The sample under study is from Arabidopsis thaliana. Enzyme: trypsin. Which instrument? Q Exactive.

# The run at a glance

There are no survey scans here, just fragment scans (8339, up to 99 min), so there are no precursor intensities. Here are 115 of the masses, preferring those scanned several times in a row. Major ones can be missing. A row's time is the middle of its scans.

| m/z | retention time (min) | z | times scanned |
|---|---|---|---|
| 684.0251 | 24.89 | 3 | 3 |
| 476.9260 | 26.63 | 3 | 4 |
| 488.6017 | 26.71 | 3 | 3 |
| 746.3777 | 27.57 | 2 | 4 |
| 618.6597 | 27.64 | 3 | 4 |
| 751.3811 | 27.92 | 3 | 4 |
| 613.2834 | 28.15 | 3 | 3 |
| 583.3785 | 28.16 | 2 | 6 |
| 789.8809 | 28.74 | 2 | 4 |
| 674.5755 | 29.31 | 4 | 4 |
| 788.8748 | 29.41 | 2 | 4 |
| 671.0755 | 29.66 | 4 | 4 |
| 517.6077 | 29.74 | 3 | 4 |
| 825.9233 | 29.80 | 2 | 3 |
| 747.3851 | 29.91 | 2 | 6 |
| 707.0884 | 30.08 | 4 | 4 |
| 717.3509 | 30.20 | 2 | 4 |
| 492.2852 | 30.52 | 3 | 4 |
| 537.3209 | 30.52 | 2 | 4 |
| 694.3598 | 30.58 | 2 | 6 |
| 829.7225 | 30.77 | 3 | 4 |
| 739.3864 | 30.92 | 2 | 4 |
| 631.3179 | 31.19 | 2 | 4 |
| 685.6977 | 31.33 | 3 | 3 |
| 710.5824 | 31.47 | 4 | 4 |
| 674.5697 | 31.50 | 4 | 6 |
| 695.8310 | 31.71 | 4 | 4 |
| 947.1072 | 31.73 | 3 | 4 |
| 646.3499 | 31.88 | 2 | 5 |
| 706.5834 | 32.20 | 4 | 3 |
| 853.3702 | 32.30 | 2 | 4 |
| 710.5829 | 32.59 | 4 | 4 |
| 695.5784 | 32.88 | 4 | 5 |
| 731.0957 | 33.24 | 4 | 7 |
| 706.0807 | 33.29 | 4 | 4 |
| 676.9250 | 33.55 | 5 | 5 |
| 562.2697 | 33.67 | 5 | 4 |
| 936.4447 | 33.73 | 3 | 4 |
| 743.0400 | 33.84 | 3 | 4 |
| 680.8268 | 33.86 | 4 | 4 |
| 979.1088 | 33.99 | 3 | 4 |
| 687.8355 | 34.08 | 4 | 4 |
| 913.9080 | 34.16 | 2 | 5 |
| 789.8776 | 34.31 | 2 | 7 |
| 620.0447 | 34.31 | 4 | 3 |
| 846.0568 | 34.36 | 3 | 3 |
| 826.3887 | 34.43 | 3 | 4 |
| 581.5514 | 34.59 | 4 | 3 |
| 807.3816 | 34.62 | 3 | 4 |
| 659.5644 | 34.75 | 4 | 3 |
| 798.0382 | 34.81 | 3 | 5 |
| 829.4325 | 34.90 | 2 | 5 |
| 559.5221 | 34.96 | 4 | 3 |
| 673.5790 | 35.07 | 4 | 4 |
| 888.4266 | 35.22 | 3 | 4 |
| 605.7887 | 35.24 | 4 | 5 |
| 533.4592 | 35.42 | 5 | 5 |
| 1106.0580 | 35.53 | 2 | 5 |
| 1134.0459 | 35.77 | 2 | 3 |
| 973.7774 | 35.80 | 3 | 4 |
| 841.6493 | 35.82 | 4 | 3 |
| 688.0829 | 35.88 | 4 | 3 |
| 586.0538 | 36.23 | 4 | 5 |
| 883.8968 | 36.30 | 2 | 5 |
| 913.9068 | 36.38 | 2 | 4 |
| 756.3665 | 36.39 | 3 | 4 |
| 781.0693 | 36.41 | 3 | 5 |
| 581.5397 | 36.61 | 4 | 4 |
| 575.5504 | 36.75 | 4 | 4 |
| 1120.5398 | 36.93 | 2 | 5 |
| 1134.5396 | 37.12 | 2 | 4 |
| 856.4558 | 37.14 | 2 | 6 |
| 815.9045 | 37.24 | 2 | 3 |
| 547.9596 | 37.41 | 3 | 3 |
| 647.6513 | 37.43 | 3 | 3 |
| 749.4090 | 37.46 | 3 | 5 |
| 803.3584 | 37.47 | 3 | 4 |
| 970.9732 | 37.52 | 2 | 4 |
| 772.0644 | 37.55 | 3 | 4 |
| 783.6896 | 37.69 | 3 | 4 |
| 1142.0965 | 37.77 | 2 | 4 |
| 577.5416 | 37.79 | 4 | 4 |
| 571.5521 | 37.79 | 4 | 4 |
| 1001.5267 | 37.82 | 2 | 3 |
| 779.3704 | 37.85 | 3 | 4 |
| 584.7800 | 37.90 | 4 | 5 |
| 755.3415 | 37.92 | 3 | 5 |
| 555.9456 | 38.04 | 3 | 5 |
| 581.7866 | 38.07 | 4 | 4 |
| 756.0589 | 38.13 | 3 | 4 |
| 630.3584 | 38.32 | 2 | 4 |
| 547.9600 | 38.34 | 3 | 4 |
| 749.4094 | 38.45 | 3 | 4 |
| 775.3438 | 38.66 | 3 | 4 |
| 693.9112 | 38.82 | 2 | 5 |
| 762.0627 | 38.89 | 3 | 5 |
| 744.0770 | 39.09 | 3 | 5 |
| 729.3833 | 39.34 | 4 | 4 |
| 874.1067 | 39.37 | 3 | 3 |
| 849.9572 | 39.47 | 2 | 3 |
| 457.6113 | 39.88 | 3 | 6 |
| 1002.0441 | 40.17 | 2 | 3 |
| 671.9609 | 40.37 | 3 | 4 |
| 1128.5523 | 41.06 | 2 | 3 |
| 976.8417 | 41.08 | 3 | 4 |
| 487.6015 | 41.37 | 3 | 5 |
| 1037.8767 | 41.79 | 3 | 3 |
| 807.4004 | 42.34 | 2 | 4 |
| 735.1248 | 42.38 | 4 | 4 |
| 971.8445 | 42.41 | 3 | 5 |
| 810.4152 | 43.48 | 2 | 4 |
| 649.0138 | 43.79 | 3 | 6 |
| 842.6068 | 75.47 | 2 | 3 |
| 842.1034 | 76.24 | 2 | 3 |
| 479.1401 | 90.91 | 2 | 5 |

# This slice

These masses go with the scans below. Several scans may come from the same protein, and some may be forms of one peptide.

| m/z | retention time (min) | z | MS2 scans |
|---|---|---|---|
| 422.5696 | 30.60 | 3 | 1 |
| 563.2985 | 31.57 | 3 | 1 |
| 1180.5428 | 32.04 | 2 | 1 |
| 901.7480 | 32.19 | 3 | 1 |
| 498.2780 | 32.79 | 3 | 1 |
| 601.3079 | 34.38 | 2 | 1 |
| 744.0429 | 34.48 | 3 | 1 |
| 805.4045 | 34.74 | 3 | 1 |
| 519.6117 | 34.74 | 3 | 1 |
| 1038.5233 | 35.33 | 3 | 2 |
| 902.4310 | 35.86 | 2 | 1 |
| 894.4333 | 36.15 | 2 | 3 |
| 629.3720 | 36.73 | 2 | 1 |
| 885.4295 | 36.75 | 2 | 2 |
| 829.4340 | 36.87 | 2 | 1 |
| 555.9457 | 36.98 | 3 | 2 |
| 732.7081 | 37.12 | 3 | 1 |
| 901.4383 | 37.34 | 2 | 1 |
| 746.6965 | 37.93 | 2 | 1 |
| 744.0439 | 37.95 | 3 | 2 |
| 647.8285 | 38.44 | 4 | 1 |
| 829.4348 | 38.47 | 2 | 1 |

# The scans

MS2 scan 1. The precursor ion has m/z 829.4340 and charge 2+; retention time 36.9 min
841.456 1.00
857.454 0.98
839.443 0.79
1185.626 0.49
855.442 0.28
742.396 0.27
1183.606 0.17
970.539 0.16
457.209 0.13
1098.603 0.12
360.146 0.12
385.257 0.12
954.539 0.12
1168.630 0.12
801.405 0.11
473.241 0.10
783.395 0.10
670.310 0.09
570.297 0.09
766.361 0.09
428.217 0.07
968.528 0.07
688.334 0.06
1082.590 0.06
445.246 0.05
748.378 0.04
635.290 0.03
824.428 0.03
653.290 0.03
Top candidate: TSGNLSQIPP(+15.99)FDIPR
Reliability: very weak
Could also be: TSGNLSQIP(+15.99)PFDIPR, very weak
The site of the modification is ambiguous.
Protein: Plastid-lipid-associated protein 6, chloroplastic (PAP6, Q9LW57), if the peptide is right
Fragment ions (first sequence): 385.257 -> y3, 857.454 -> y7, 970.539 -> y8, 1098.603 -> y9, 1185.626 -> y10, 360.146 -> b4, 473.241 -> b5, 688.334 -> b7, 801.405 -> b8, 742.396 -> y6-H2O, 839.443 -> y7-H2O, 670.310 -> b7-H2O, 783.395 -> b8-H2O, 445.246 -> a5

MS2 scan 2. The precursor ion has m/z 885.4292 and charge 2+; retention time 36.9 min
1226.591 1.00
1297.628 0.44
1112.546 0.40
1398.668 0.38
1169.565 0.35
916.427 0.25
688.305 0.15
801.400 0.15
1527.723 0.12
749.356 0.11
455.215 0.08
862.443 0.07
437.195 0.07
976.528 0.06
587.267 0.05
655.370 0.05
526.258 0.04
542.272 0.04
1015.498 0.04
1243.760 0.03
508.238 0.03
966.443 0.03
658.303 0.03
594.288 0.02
Top candidate: ELETAGGPVDLTD(-18.01)DLDK
Reliability: very weak
Could also be: ELETAGGPVDLTDD(-18.01)LDK, very weak; ELETAGGPVDLTDDLD(-18.01)K, very weak
The site of the modification is ambiguous.
Protein: Plastid-lipid-associated protein 6, chloroplastic (PAP6, Q9LW57)
Fragment ions (first sequence): 587.267 -> y5, 801.400 -> y7, 916.427 -> y8, 1015.498 -> y9, 1112.546 -> y10, 1169.565 -> y11, 1226.591 -> y12, 1297.628 -> y13, 1398.668 -> y14, 1527.723 -> y15, 658.303 -> b7, 455.215 -> b4-H2O, 526.258 -> b5-H2O

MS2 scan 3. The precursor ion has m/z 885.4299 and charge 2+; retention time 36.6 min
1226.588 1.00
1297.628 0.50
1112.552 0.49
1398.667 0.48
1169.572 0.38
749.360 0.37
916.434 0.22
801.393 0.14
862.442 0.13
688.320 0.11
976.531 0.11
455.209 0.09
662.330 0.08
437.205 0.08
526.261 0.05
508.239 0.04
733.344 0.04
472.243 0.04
Top candidate: ELETAGGPVDLTDD(-18.01)LDK
Reliability: weak
Could also be: ELETAGGPVDLTDDLD(-18.01)K, weak; ELETAGGPVDLTD(-18.01)DLDK, very weak
The site of the modification is ambiguous.
Protein: Plastid-lipid-associated protein 6, chloroplastic (PAP6, Q9LW57)
Fragment ions (first sequence): 472.243 -> y4, 688.320 -> y6, 801.393 -> y7, 916.434 -> y8, 1112.552 -> y10, 1169.572 -> y11, 1226.588 -> y12, 1297.628 -> y13, 1398.667 -> y14, 455.209 -> b4-H2O, 526.261 -> b5-H2O

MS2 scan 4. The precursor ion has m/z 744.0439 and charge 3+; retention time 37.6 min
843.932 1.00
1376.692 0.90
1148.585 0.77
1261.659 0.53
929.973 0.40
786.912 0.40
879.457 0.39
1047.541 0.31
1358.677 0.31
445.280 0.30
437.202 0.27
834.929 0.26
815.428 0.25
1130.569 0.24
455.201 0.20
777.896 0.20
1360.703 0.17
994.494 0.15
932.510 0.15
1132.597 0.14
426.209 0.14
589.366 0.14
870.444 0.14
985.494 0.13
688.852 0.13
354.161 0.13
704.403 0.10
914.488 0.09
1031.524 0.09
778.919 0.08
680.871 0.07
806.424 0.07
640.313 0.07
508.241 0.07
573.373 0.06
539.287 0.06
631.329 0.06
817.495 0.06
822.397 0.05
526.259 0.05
Top candidate: unidentified

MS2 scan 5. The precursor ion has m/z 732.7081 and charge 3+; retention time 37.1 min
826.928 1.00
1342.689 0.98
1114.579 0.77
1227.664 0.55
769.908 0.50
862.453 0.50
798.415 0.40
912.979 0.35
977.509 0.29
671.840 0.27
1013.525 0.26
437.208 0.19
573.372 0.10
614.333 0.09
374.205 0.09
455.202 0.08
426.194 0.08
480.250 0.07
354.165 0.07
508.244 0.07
Top candidate: ELETAGGPVDLTD(-18.01)DLDKLQGK
Reliability: very weak
Could also be: ELETAGGPVDLTDD(-18.01)LDKLQGK, very weak; ELETAGGPVDLTDDLD(-18.01)KLQGK, very weak
The site of the modification is ambiguous.
Protein: Plastid-lipid-associated protein 6, chloroplastic (PAP6, Q9LW57)
Fragment ions (first sequence): 573.372 -> y5, 1013.525 -> y9, 1114.579 -> y10, 1227.664 -> y11, 614.333 -> y11++, 1342.689 -> y12, 671.840 -> y12++, 769.908 -> y14++, 798.415 -> y15++, 826.928 -> y16++, 862.453 -> y17++, 912.979 -> y18++, 977.509 -> y19++, 354.165 -> b3-H2O

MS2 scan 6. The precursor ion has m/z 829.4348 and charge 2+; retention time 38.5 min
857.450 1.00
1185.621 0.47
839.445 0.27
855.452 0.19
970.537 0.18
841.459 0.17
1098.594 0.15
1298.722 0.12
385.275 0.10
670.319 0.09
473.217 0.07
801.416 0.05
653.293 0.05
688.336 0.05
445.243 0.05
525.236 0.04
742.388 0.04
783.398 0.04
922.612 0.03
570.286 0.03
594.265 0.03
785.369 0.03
Top candidate: TSGNLSQIP(+15.99)PFDIPR
Reliability: very weak
Could also be: TSGNLSQIPP(+15.99)FDIPR, very weak; TSGNLSQIPPFDIP(+15.99)R, very weak
The site of the modification is ambiguous.
Protein: Plastid-lipid-associated protein 6, chloroplastic (PAP6, Q9LW57), if the peptide is right
Fragment ions (first sequence): 857.450 -> y7, 970.537 -> y8, 1098.594 -> y9, 1185.621 -> y10, 1298.722 -> y11, 688.336 -> b7, 801.416 -> b8, 839.445 -> y7-H2O, 670.319 -> b7-H2O, 783.398 -> b8-H2O

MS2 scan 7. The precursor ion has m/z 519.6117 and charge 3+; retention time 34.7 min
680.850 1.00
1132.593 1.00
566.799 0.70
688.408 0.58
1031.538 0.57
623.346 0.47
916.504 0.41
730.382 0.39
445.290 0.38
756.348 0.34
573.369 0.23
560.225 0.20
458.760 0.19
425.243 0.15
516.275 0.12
Top candidate: PVDLTDDLDKLQGK
Reliability: very strong
Protein: Plastid-lipid-associated protein 6, chloroplastic (PAP6, Q9LW57)
Fragment ions: 573.369 -> y5, 688.408 -> y6, 916.504 -> y8, 458.760 -> y8++, 1031.538 -> y9, 516.275 -> y9++, 1132.593 -> y10, 566.799 -> y10++, 623.346 -> y11++, 680.850 -> y12++, 730.382 -> y13++, 425.243 -> b4, 756.348 -> b7

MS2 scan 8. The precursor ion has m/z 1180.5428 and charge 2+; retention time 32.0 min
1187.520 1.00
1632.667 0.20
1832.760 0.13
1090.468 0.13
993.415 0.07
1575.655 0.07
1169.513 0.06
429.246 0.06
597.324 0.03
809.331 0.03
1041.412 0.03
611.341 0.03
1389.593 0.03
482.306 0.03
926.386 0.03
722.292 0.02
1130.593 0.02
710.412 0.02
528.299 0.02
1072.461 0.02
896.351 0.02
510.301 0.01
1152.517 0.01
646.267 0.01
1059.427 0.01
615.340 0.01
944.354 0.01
Top candidate: SLVEVSIGGESDPPPSSSGSGGDDK
Reliability: strong
Protein: Plastid-lipid-associated protein 6, chloroplastic (PAP6, Q9LW57)
Fragment ions: 722.292 -> y8, 809.331 -> y9, 896.351 -> y10, 993.415 -> y11, 1090.468 -> y12, 1187.520 -> y13, 1389.593 -> y15, 1575.655 -> y17, 1632.667 -> y18, 1832.760 -> y20, 528.299 -> b5, 615.340 -> b6, 1072.461 -> y12-H2O, 1169.513 -> y13-H2O, 510.301 -> b5-H2O, 597.324 -> b6-H2O, 710.412 -> b7-H2O

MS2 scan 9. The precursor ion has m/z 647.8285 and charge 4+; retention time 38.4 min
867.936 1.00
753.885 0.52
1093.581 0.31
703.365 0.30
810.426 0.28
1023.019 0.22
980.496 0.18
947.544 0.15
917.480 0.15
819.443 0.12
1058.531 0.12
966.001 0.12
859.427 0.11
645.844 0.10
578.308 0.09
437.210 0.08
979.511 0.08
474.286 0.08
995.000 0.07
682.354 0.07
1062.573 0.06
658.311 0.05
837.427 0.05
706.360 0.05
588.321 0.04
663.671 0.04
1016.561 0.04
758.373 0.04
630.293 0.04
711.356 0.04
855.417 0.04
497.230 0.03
Top candidate: ELETAGGPVDLTDDLDKLQGKW(+31.99)R
Reliability: strong
Protein: Plastid-lipid-associated protein 6, chloroplastic (PAP6, Q9LW57)
Fragment ions: 578.308 -> y4, 706.360 -> y5, 819.443 -> y6, 947.544 -> y7, 1062.573 -> y8, 588.321 -> y9++, 645.844 -> y10++, 703.365 -> y11++, 753.885 -> y12++, 810.426 -> y13++, 867.936 -> y14++, 917.480 -> y15++, 966.001 -> y16++, 1023.019 -> y18++, 682.354 -> y18+++, 1058.531 -> y19++, 658.311 -> b7, 859.427 -> y14-NH3++

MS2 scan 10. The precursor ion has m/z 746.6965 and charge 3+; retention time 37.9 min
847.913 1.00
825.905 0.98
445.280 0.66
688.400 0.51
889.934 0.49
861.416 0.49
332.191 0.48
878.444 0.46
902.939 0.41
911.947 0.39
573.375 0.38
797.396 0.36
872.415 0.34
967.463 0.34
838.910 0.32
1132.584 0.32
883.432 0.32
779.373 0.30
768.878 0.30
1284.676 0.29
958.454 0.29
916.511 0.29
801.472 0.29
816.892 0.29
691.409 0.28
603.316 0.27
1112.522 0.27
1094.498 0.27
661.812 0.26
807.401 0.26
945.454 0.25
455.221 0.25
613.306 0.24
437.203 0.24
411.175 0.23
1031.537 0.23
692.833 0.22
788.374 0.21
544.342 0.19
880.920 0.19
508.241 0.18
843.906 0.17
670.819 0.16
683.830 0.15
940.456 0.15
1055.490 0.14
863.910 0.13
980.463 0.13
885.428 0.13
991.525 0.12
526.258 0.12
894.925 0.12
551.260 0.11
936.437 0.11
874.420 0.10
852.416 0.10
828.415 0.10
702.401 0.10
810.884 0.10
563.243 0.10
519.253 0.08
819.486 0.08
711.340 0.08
Compared with scan 7, this peptide measures about 681.25 Da heavier. The peaks in common include scan 7's y5, y6, y8, y9 and y10.
Top candidate: ELETAGGPVDLTDDLDKLQGK and an aluminium ion in place of three protons (+23.958 Da), position not fixed by the fragments
Reliability: strong
Protein: Plastid-lipid-associated protein 6, chloroplastic (PAP6, Q9LW57)
Fragment ions: 332.191 -> y3, 445.280 -> y4, 573.375 -> y5, 688.400 -> y6, 916.511 -> y8, 1031.537 -> y9, 1132.584 -> y10, 692.833 -> y12++, 847.913 -> y16++, 883.432 -> y17++, 683.830 -> y12-H2O++, 810.884 -> y15-NH3++, 838.910 -> y16-H2O++, 874.420 -> y17-H2O++, 526.258 -> b5-H2O

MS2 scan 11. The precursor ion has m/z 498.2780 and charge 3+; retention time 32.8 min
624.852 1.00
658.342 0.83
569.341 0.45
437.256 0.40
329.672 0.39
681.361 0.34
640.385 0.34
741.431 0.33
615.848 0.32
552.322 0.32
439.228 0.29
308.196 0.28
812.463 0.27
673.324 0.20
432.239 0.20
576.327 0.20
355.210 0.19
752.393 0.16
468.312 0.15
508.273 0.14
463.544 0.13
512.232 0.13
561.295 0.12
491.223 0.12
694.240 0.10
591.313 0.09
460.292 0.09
Top candidate: PFPPLEATATLAHK
Reliability: very strong
Protein: Plastid-lipid-associated protein 6, chloroplastic (PAP6, Q9LW57)
Fragment ions: 355.210 -> y3, 569.341 -> y5, 640.385 -> y6, 741.431 -> y7, 812.463 -> y8, 576.327 -> y11++, 624.852 -> y12++, 439.228 -> b4, 552.322 -> b5, 681.361 -> b6, 752.393 -> b7, 615.848 -> y12-H2O++, 308.196 -> internal PPL

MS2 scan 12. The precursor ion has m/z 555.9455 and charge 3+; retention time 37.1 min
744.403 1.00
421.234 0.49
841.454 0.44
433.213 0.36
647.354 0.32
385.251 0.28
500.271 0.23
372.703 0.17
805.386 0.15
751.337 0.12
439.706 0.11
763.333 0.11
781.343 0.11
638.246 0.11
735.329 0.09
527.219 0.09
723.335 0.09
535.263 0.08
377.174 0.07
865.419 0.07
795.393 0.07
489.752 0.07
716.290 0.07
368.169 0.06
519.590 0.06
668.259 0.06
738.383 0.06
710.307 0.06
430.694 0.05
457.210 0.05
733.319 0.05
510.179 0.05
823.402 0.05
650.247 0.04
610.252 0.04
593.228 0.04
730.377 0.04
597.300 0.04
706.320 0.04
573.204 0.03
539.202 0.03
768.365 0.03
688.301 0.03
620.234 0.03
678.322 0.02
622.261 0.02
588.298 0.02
Top candidate: unassigned

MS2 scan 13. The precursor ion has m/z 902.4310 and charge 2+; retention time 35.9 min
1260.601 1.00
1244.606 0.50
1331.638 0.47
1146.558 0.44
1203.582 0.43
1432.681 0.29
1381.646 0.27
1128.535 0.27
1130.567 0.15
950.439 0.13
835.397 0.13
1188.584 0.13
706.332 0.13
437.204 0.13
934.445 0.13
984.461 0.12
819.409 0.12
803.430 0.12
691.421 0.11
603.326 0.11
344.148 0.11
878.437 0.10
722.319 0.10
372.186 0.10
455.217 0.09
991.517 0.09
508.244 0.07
Top candidate: ELETAGGP(+15.99)VDLTDDLDK
Reliability: moderate
Protein: Plastid-lipid-associated protein 6, chloroplastic (PAP6, Q9LW57), if the peptide is right
Fragment ions: 706.332 -> y6, 819.409 -> y7, 934.445 -> y8, 1146.558 -> y10, 1203.582 -> y11, 1260.601 -> y12, 1331.638 -> y13, 1432.681 -> y14, 508.244 -> y9-H2O++, 1128.535 -> y10-H2O, 455.217 -> b4-H2O, 344.148 -> internal DDL

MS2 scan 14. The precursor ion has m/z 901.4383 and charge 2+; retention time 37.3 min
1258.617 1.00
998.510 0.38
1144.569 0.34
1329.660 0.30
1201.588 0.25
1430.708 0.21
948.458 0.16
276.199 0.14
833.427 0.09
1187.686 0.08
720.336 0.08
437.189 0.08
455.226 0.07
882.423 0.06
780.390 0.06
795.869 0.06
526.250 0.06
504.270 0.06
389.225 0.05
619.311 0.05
Top candidate: unassigned

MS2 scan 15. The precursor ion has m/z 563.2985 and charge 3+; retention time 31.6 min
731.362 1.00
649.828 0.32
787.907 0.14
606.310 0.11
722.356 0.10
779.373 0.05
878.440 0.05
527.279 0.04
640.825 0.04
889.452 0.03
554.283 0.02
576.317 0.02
Top candidate: LLYSSAFSSRSLGGSR
Reliability: strong
Protein: Plastid-lipid-associated protein 6, chloroplastic (PAP6, Q9LW57)
Fragment ions: 576.317 -> y6, 527.279 -> y10++, 606.310 -> y12++, 649.828 -> y13++, 731.362 -> y14++, 787.907 -> y15++, 889.452 -> y9-NH3, 554.283 -> y11-NH3++, 640.825 -> y13-H2O++, 722.356 -> y14-H2O++

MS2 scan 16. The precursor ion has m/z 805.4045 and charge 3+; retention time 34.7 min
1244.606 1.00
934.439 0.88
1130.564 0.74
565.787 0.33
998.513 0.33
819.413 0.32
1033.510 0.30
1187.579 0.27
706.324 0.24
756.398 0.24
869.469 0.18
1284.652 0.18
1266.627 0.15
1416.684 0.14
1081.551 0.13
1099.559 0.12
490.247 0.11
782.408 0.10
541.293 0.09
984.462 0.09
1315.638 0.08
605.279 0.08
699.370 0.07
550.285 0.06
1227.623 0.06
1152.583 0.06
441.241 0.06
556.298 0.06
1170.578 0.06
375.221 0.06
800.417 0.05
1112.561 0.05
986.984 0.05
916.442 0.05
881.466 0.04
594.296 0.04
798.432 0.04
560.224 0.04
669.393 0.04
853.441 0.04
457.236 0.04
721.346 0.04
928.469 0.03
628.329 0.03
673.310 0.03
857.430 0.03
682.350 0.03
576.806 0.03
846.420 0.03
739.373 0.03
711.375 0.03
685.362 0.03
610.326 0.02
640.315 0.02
Top candidate: AEVAAK(+57.02)ELETAGGPVDLTDDLDK
Reliability: moderate
Protein: Plastid-lipid-associated protein 6, chloroplastic (PAP6, Q9LW57), if the peptide is right
Fragment ions: 375.221 -> y3, 490.247 -> y4, 605.279 -> y5, 706.324 -> y6, 819.413 -> y7, 934.439 -> y8, 1033.510 -> y9, 1130.564 -> y10, 565.787 -> y10++, 1187.579 -> y11, 594.296 -> y11++, 1244.606 -> y12, 1315.638 -> y13, 1416.684 -> y14, 986.984 -> y18++, 756.398 -> b7, 869.469 -> b8, 998.513 -> b9, 1099.559 -> b10, 550.285 -> b10++, 1170.578 -> b11, 1227.623 -> b12, 1284.652 -> b13, 916.442 -> y8-H2O, 1112.561 -> y10-H2O, 610.326 -> b6-NH3, 739.373 -> b7-NH3, 1081.551 -> b10-H2O, 1152.583 -> b11-H2O, 576.806 -> b11-H2O++, 1266.627 -> b13-H2O, 682.350 -> b14-H2O++, 846.420 -> b17-NH3++

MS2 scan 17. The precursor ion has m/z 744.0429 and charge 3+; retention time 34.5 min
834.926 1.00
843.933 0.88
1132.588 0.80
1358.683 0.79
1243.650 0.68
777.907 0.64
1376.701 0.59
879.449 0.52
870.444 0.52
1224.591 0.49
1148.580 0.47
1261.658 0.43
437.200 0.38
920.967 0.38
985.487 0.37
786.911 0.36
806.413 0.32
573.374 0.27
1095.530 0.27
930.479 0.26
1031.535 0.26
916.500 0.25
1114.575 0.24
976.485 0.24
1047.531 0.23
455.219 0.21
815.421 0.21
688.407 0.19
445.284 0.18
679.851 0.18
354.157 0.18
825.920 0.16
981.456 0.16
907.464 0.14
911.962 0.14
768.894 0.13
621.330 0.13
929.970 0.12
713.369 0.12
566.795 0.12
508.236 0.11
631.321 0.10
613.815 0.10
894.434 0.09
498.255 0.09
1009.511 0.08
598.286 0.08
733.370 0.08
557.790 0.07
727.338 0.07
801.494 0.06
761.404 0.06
Top candidate: no confident match

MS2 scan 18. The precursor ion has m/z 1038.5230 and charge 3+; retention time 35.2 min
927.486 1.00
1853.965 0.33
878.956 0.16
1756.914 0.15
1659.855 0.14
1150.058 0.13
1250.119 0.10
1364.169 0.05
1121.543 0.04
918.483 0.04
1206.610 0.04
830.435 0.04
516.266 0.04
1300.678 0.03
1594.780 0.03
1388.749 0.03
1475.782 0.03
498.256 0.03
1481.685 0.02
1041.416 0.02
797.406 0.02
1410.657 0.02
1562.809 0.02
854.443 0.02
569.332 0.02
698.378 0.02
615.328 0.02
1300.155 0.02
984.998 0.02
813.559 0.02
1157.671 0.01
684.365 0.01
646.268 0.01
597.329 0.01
Top candidate: SSLVEVSIGGESDPPPSSSGSGGDDKQIALLK
Reliability: strong
Protein: Plastid-lipid-associated protein 6, chloroplastic (PAP6, Q9LW57)
Fragment ions: 813.559 -> y7, 1157.671 -> y11, 1388.749 -> y14, 1475.782 -> y15, 1562.809 -> y16, 1659.855 -> y17, 830.435 -> y17++, 1756.914 -> y18, 878.956 -> y18++, 1853.965 -> y19, 927.486 -> y19++, 984.998 -> y20++, 1121.543 -> y23++, 1150.058 -> y24++, 1206.610 -> y25++, 1250.119 -> y26++, 1364.169 -> y28++, 516.266 -> b5, 615.328 -> b6, 918.483 -> y19-H2O++, 498.256 -> b5-H2O, 597.329 -> b6-H2O, 684.365 -> b7-H2O

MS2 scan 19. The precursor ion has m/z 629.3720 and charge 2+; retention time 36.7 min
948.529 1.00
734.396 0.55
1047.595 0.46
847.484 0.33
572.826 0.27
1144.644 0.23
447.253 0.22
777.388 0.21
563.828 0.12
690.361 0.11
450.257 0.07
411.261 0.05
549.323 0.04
Top candidate: IPVTLGQVFQR
Reliability: very strong
Protein: Plastid-lipid-associated protein 6, chloroplastic (PAP6, Q9LW57)
Fragment ions: 549.323 -> y4, 734.396 -> y6, 847.484 -> y7, 948.529 -> y8, 1047.595 -> y9, 1144.644 -> y10, 572.826 -> y10++, 411.261 -> b4, 563.828 -> y10-H2O++

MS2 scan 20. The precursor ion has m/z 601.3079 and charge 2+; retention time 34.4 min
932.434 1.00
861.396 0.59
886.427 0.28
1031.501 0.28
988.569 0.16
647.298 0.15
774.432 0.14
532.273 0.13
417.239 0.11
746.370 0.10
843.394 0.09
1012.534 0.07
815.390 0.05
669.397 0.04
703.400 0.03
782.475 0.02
Top candidate: GLVAS(+27.99)VDDLER
Reliability: strong
Protein: Plastid-lipid-associated protein 6, chloroplastic (PAP6, Q9LW57)
Fragment ions: 532.273 -> y4, 647.298 -> y5, 746.370 -> y6, 861.396 -> y7, 932.434 -> y8, 1031.501 -> y9, 843.394 -> y7-H2O

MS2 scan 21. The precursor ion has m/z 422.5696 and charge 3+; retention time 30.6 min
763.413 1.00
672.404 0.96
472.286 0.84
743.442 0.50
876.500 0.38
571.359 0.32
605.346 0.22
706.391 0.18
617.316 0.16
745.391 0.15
Top candidate: FELLGTC(+57.02)K(+57.02)IK
Reliability: very weak
Protein: Plastid-lipid-associated protein 6, chloroplastic (PAP6, Q9LW57), if the peptide is right
Fragment ions: 605.346 -> y4, 706.391 -> y5, 763.413 -> y6, 876.500 -> y7, 745.391 -> y6-H2O

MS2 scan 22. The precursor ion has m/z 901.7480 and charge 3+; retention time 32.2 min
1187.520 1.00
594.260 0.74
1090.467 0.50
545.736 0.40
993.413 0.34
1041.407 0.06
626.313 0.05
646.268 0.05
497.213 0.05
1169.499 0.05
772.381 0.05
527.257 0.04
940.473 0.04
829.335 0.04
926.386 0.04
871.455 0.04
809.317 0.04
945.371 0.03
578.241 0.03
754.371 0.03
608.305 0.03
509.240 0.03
Relative to scan 8, this peptide measures about 343.15 Da heavier. Recurring here: that scan's y9, y11, y12 and y13. Shifted by that mass: that scan's b5 to 871.455 (b9 here).
Top candidate: AANSSLVEVSIGGESDPPPSSSGSGGDDK
Reliability: strong
Protein: Plastid-lipid-associated protein 6, chloroplastic (PAP6, Q9LW57)
Fragment ions: 578.241 -> y6, 809.317 -> y9, 993.413 -> y11, 497.213 -> y11++, 1090.467 -> y12, 545.736 -> y12++, 1187.520 -> y13, 594.260 -> y13++, 772.381 -> b8, 871.455 -> b9, 1169.499 -> y13-H2O, 626.313 -> b7-NH3, 754.371 -> b8-H2O, 940.473 -> b10-H2O

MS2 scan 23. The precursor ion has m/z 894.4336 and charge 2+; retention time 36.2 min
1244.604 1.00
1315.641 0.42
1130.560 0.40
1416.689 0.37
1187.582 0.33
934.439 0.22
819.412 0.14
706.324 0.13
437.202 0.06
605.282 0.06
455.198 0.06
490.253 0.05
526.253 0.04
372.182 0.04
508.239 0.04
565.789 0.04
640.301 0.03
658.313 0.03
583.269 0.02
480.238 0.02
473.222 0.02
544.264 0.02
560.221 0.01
Top candidate: ELETAGGPVDLTDDLDK
Reliability: very strong
Protein: Plastid-lipid-associated protein 6, chloroplastic (PAP6, Q9LW57)
Fragment ions: 490.253 -> y4, 605.282 -> y5, 706.324 -> y6, 819.412 -> y7, 934.439 -> y8, 1130.560 -> y10, 565.789 -> y10++, 1187.582 -> y11, 1244.604 -> y12, 1315.641 -> y13, 1416.689 -> y14, 372.182 -> b3, 473.222 -> b4, 544.264 -> b5, 658.313 -> b7, 526.253 -> b5-H2O, 583.269 -> b6-H2O, 640.301 -> b7-H2O

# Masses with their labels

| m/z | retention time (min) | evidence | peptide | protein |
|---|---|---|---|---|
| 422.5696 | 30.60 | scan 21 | FELLGTC(+57.02)K(+57.02)IK (only a guess) | PAP6, if the peptide is right |
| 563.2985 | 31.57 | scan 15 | LLYSSAFSSRSLGGSR | PAP6 |
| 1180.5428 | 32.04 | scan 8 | SLVEVSIGGESDPPPSSSGSGGDDK | PAP6 |
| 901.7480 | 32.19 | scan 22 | AANSSLVEVSIGGESDPPPSSSGSGGDDK | PAP6 |
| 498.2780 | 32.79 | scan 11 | PFPPLEATATLAHK | PAP6 |
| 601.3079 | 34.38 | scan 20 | GLVAS(+27.99)VDDLER | PAP6 |
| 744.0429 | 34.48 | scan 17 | no label | - |
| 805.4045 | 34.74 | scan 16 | AEVAAK(+57.02)ELETAGGPVDLTDDLDK (uncertain) | PAP6, if the peptide is right |
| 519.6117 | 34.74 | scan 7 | PVDLTDDLDKLQGK | PAP6 |
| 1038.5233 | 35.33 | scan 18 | SSLVEVSIGGESDPPPSSSGSGGDDKQIALLK | PAP6 |
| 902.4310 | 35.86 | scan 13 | ELETAGGP(+15.99)VDLTDDLDK (uncertain) | PAP6, if the peptide is right |
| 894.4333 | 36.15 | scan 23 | ELETAGGPVDLTDDLDK | PAP6 |
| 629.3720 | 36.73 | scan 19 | IPVTLGQVFQR | PAP6 |
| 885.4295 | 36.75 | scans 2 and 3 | ELETAGGPVDLTDD(-18.01)LDK (site uncertain) | PAP6 |
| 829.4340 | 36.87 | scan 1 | TSGNLSQIPP(+15.99)FDIPR (only a guess) | PAP6, if the peptide is right |
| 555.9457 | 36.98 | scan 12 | no label | - |
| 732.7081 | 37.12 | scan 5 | ELETAGGPVDLTD(-18.01)DLDKLQGK (site uncertain) | PAP6 |
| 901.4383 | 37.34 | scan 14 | no label | - |
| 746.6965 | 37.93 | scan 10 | ELETAGGPVDLTDDLDKLQGK plus an aluminium ion in place of three protons (+23.958 Da), site not determined | PAP6 |
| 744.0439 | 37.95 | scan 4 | no label | - |
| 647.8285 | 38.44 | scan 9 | ELETAGGPVDLTDDLDKLQGKW(+31.99)R | PAP6 |
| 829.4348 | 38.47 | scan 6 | TSGNLSQIP(+15.99)PFDIPR (only a guess) | PAP6, if the peptide is right |

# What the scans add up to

- Scans 2, 3, 5, 7, 8, 9, 10, 11, 15, 18, 19, 20, 22 and 23: 11 peptides of Plastid-lipid-associated protein 6, chloroplastic (PAP6, Q9LW57). These scans cover residues 54-88, 101-111, 118-156, 165-175 and 196-209 of its 284 residues. Scans 1, 6, 13, 16 and 21 may belong here too.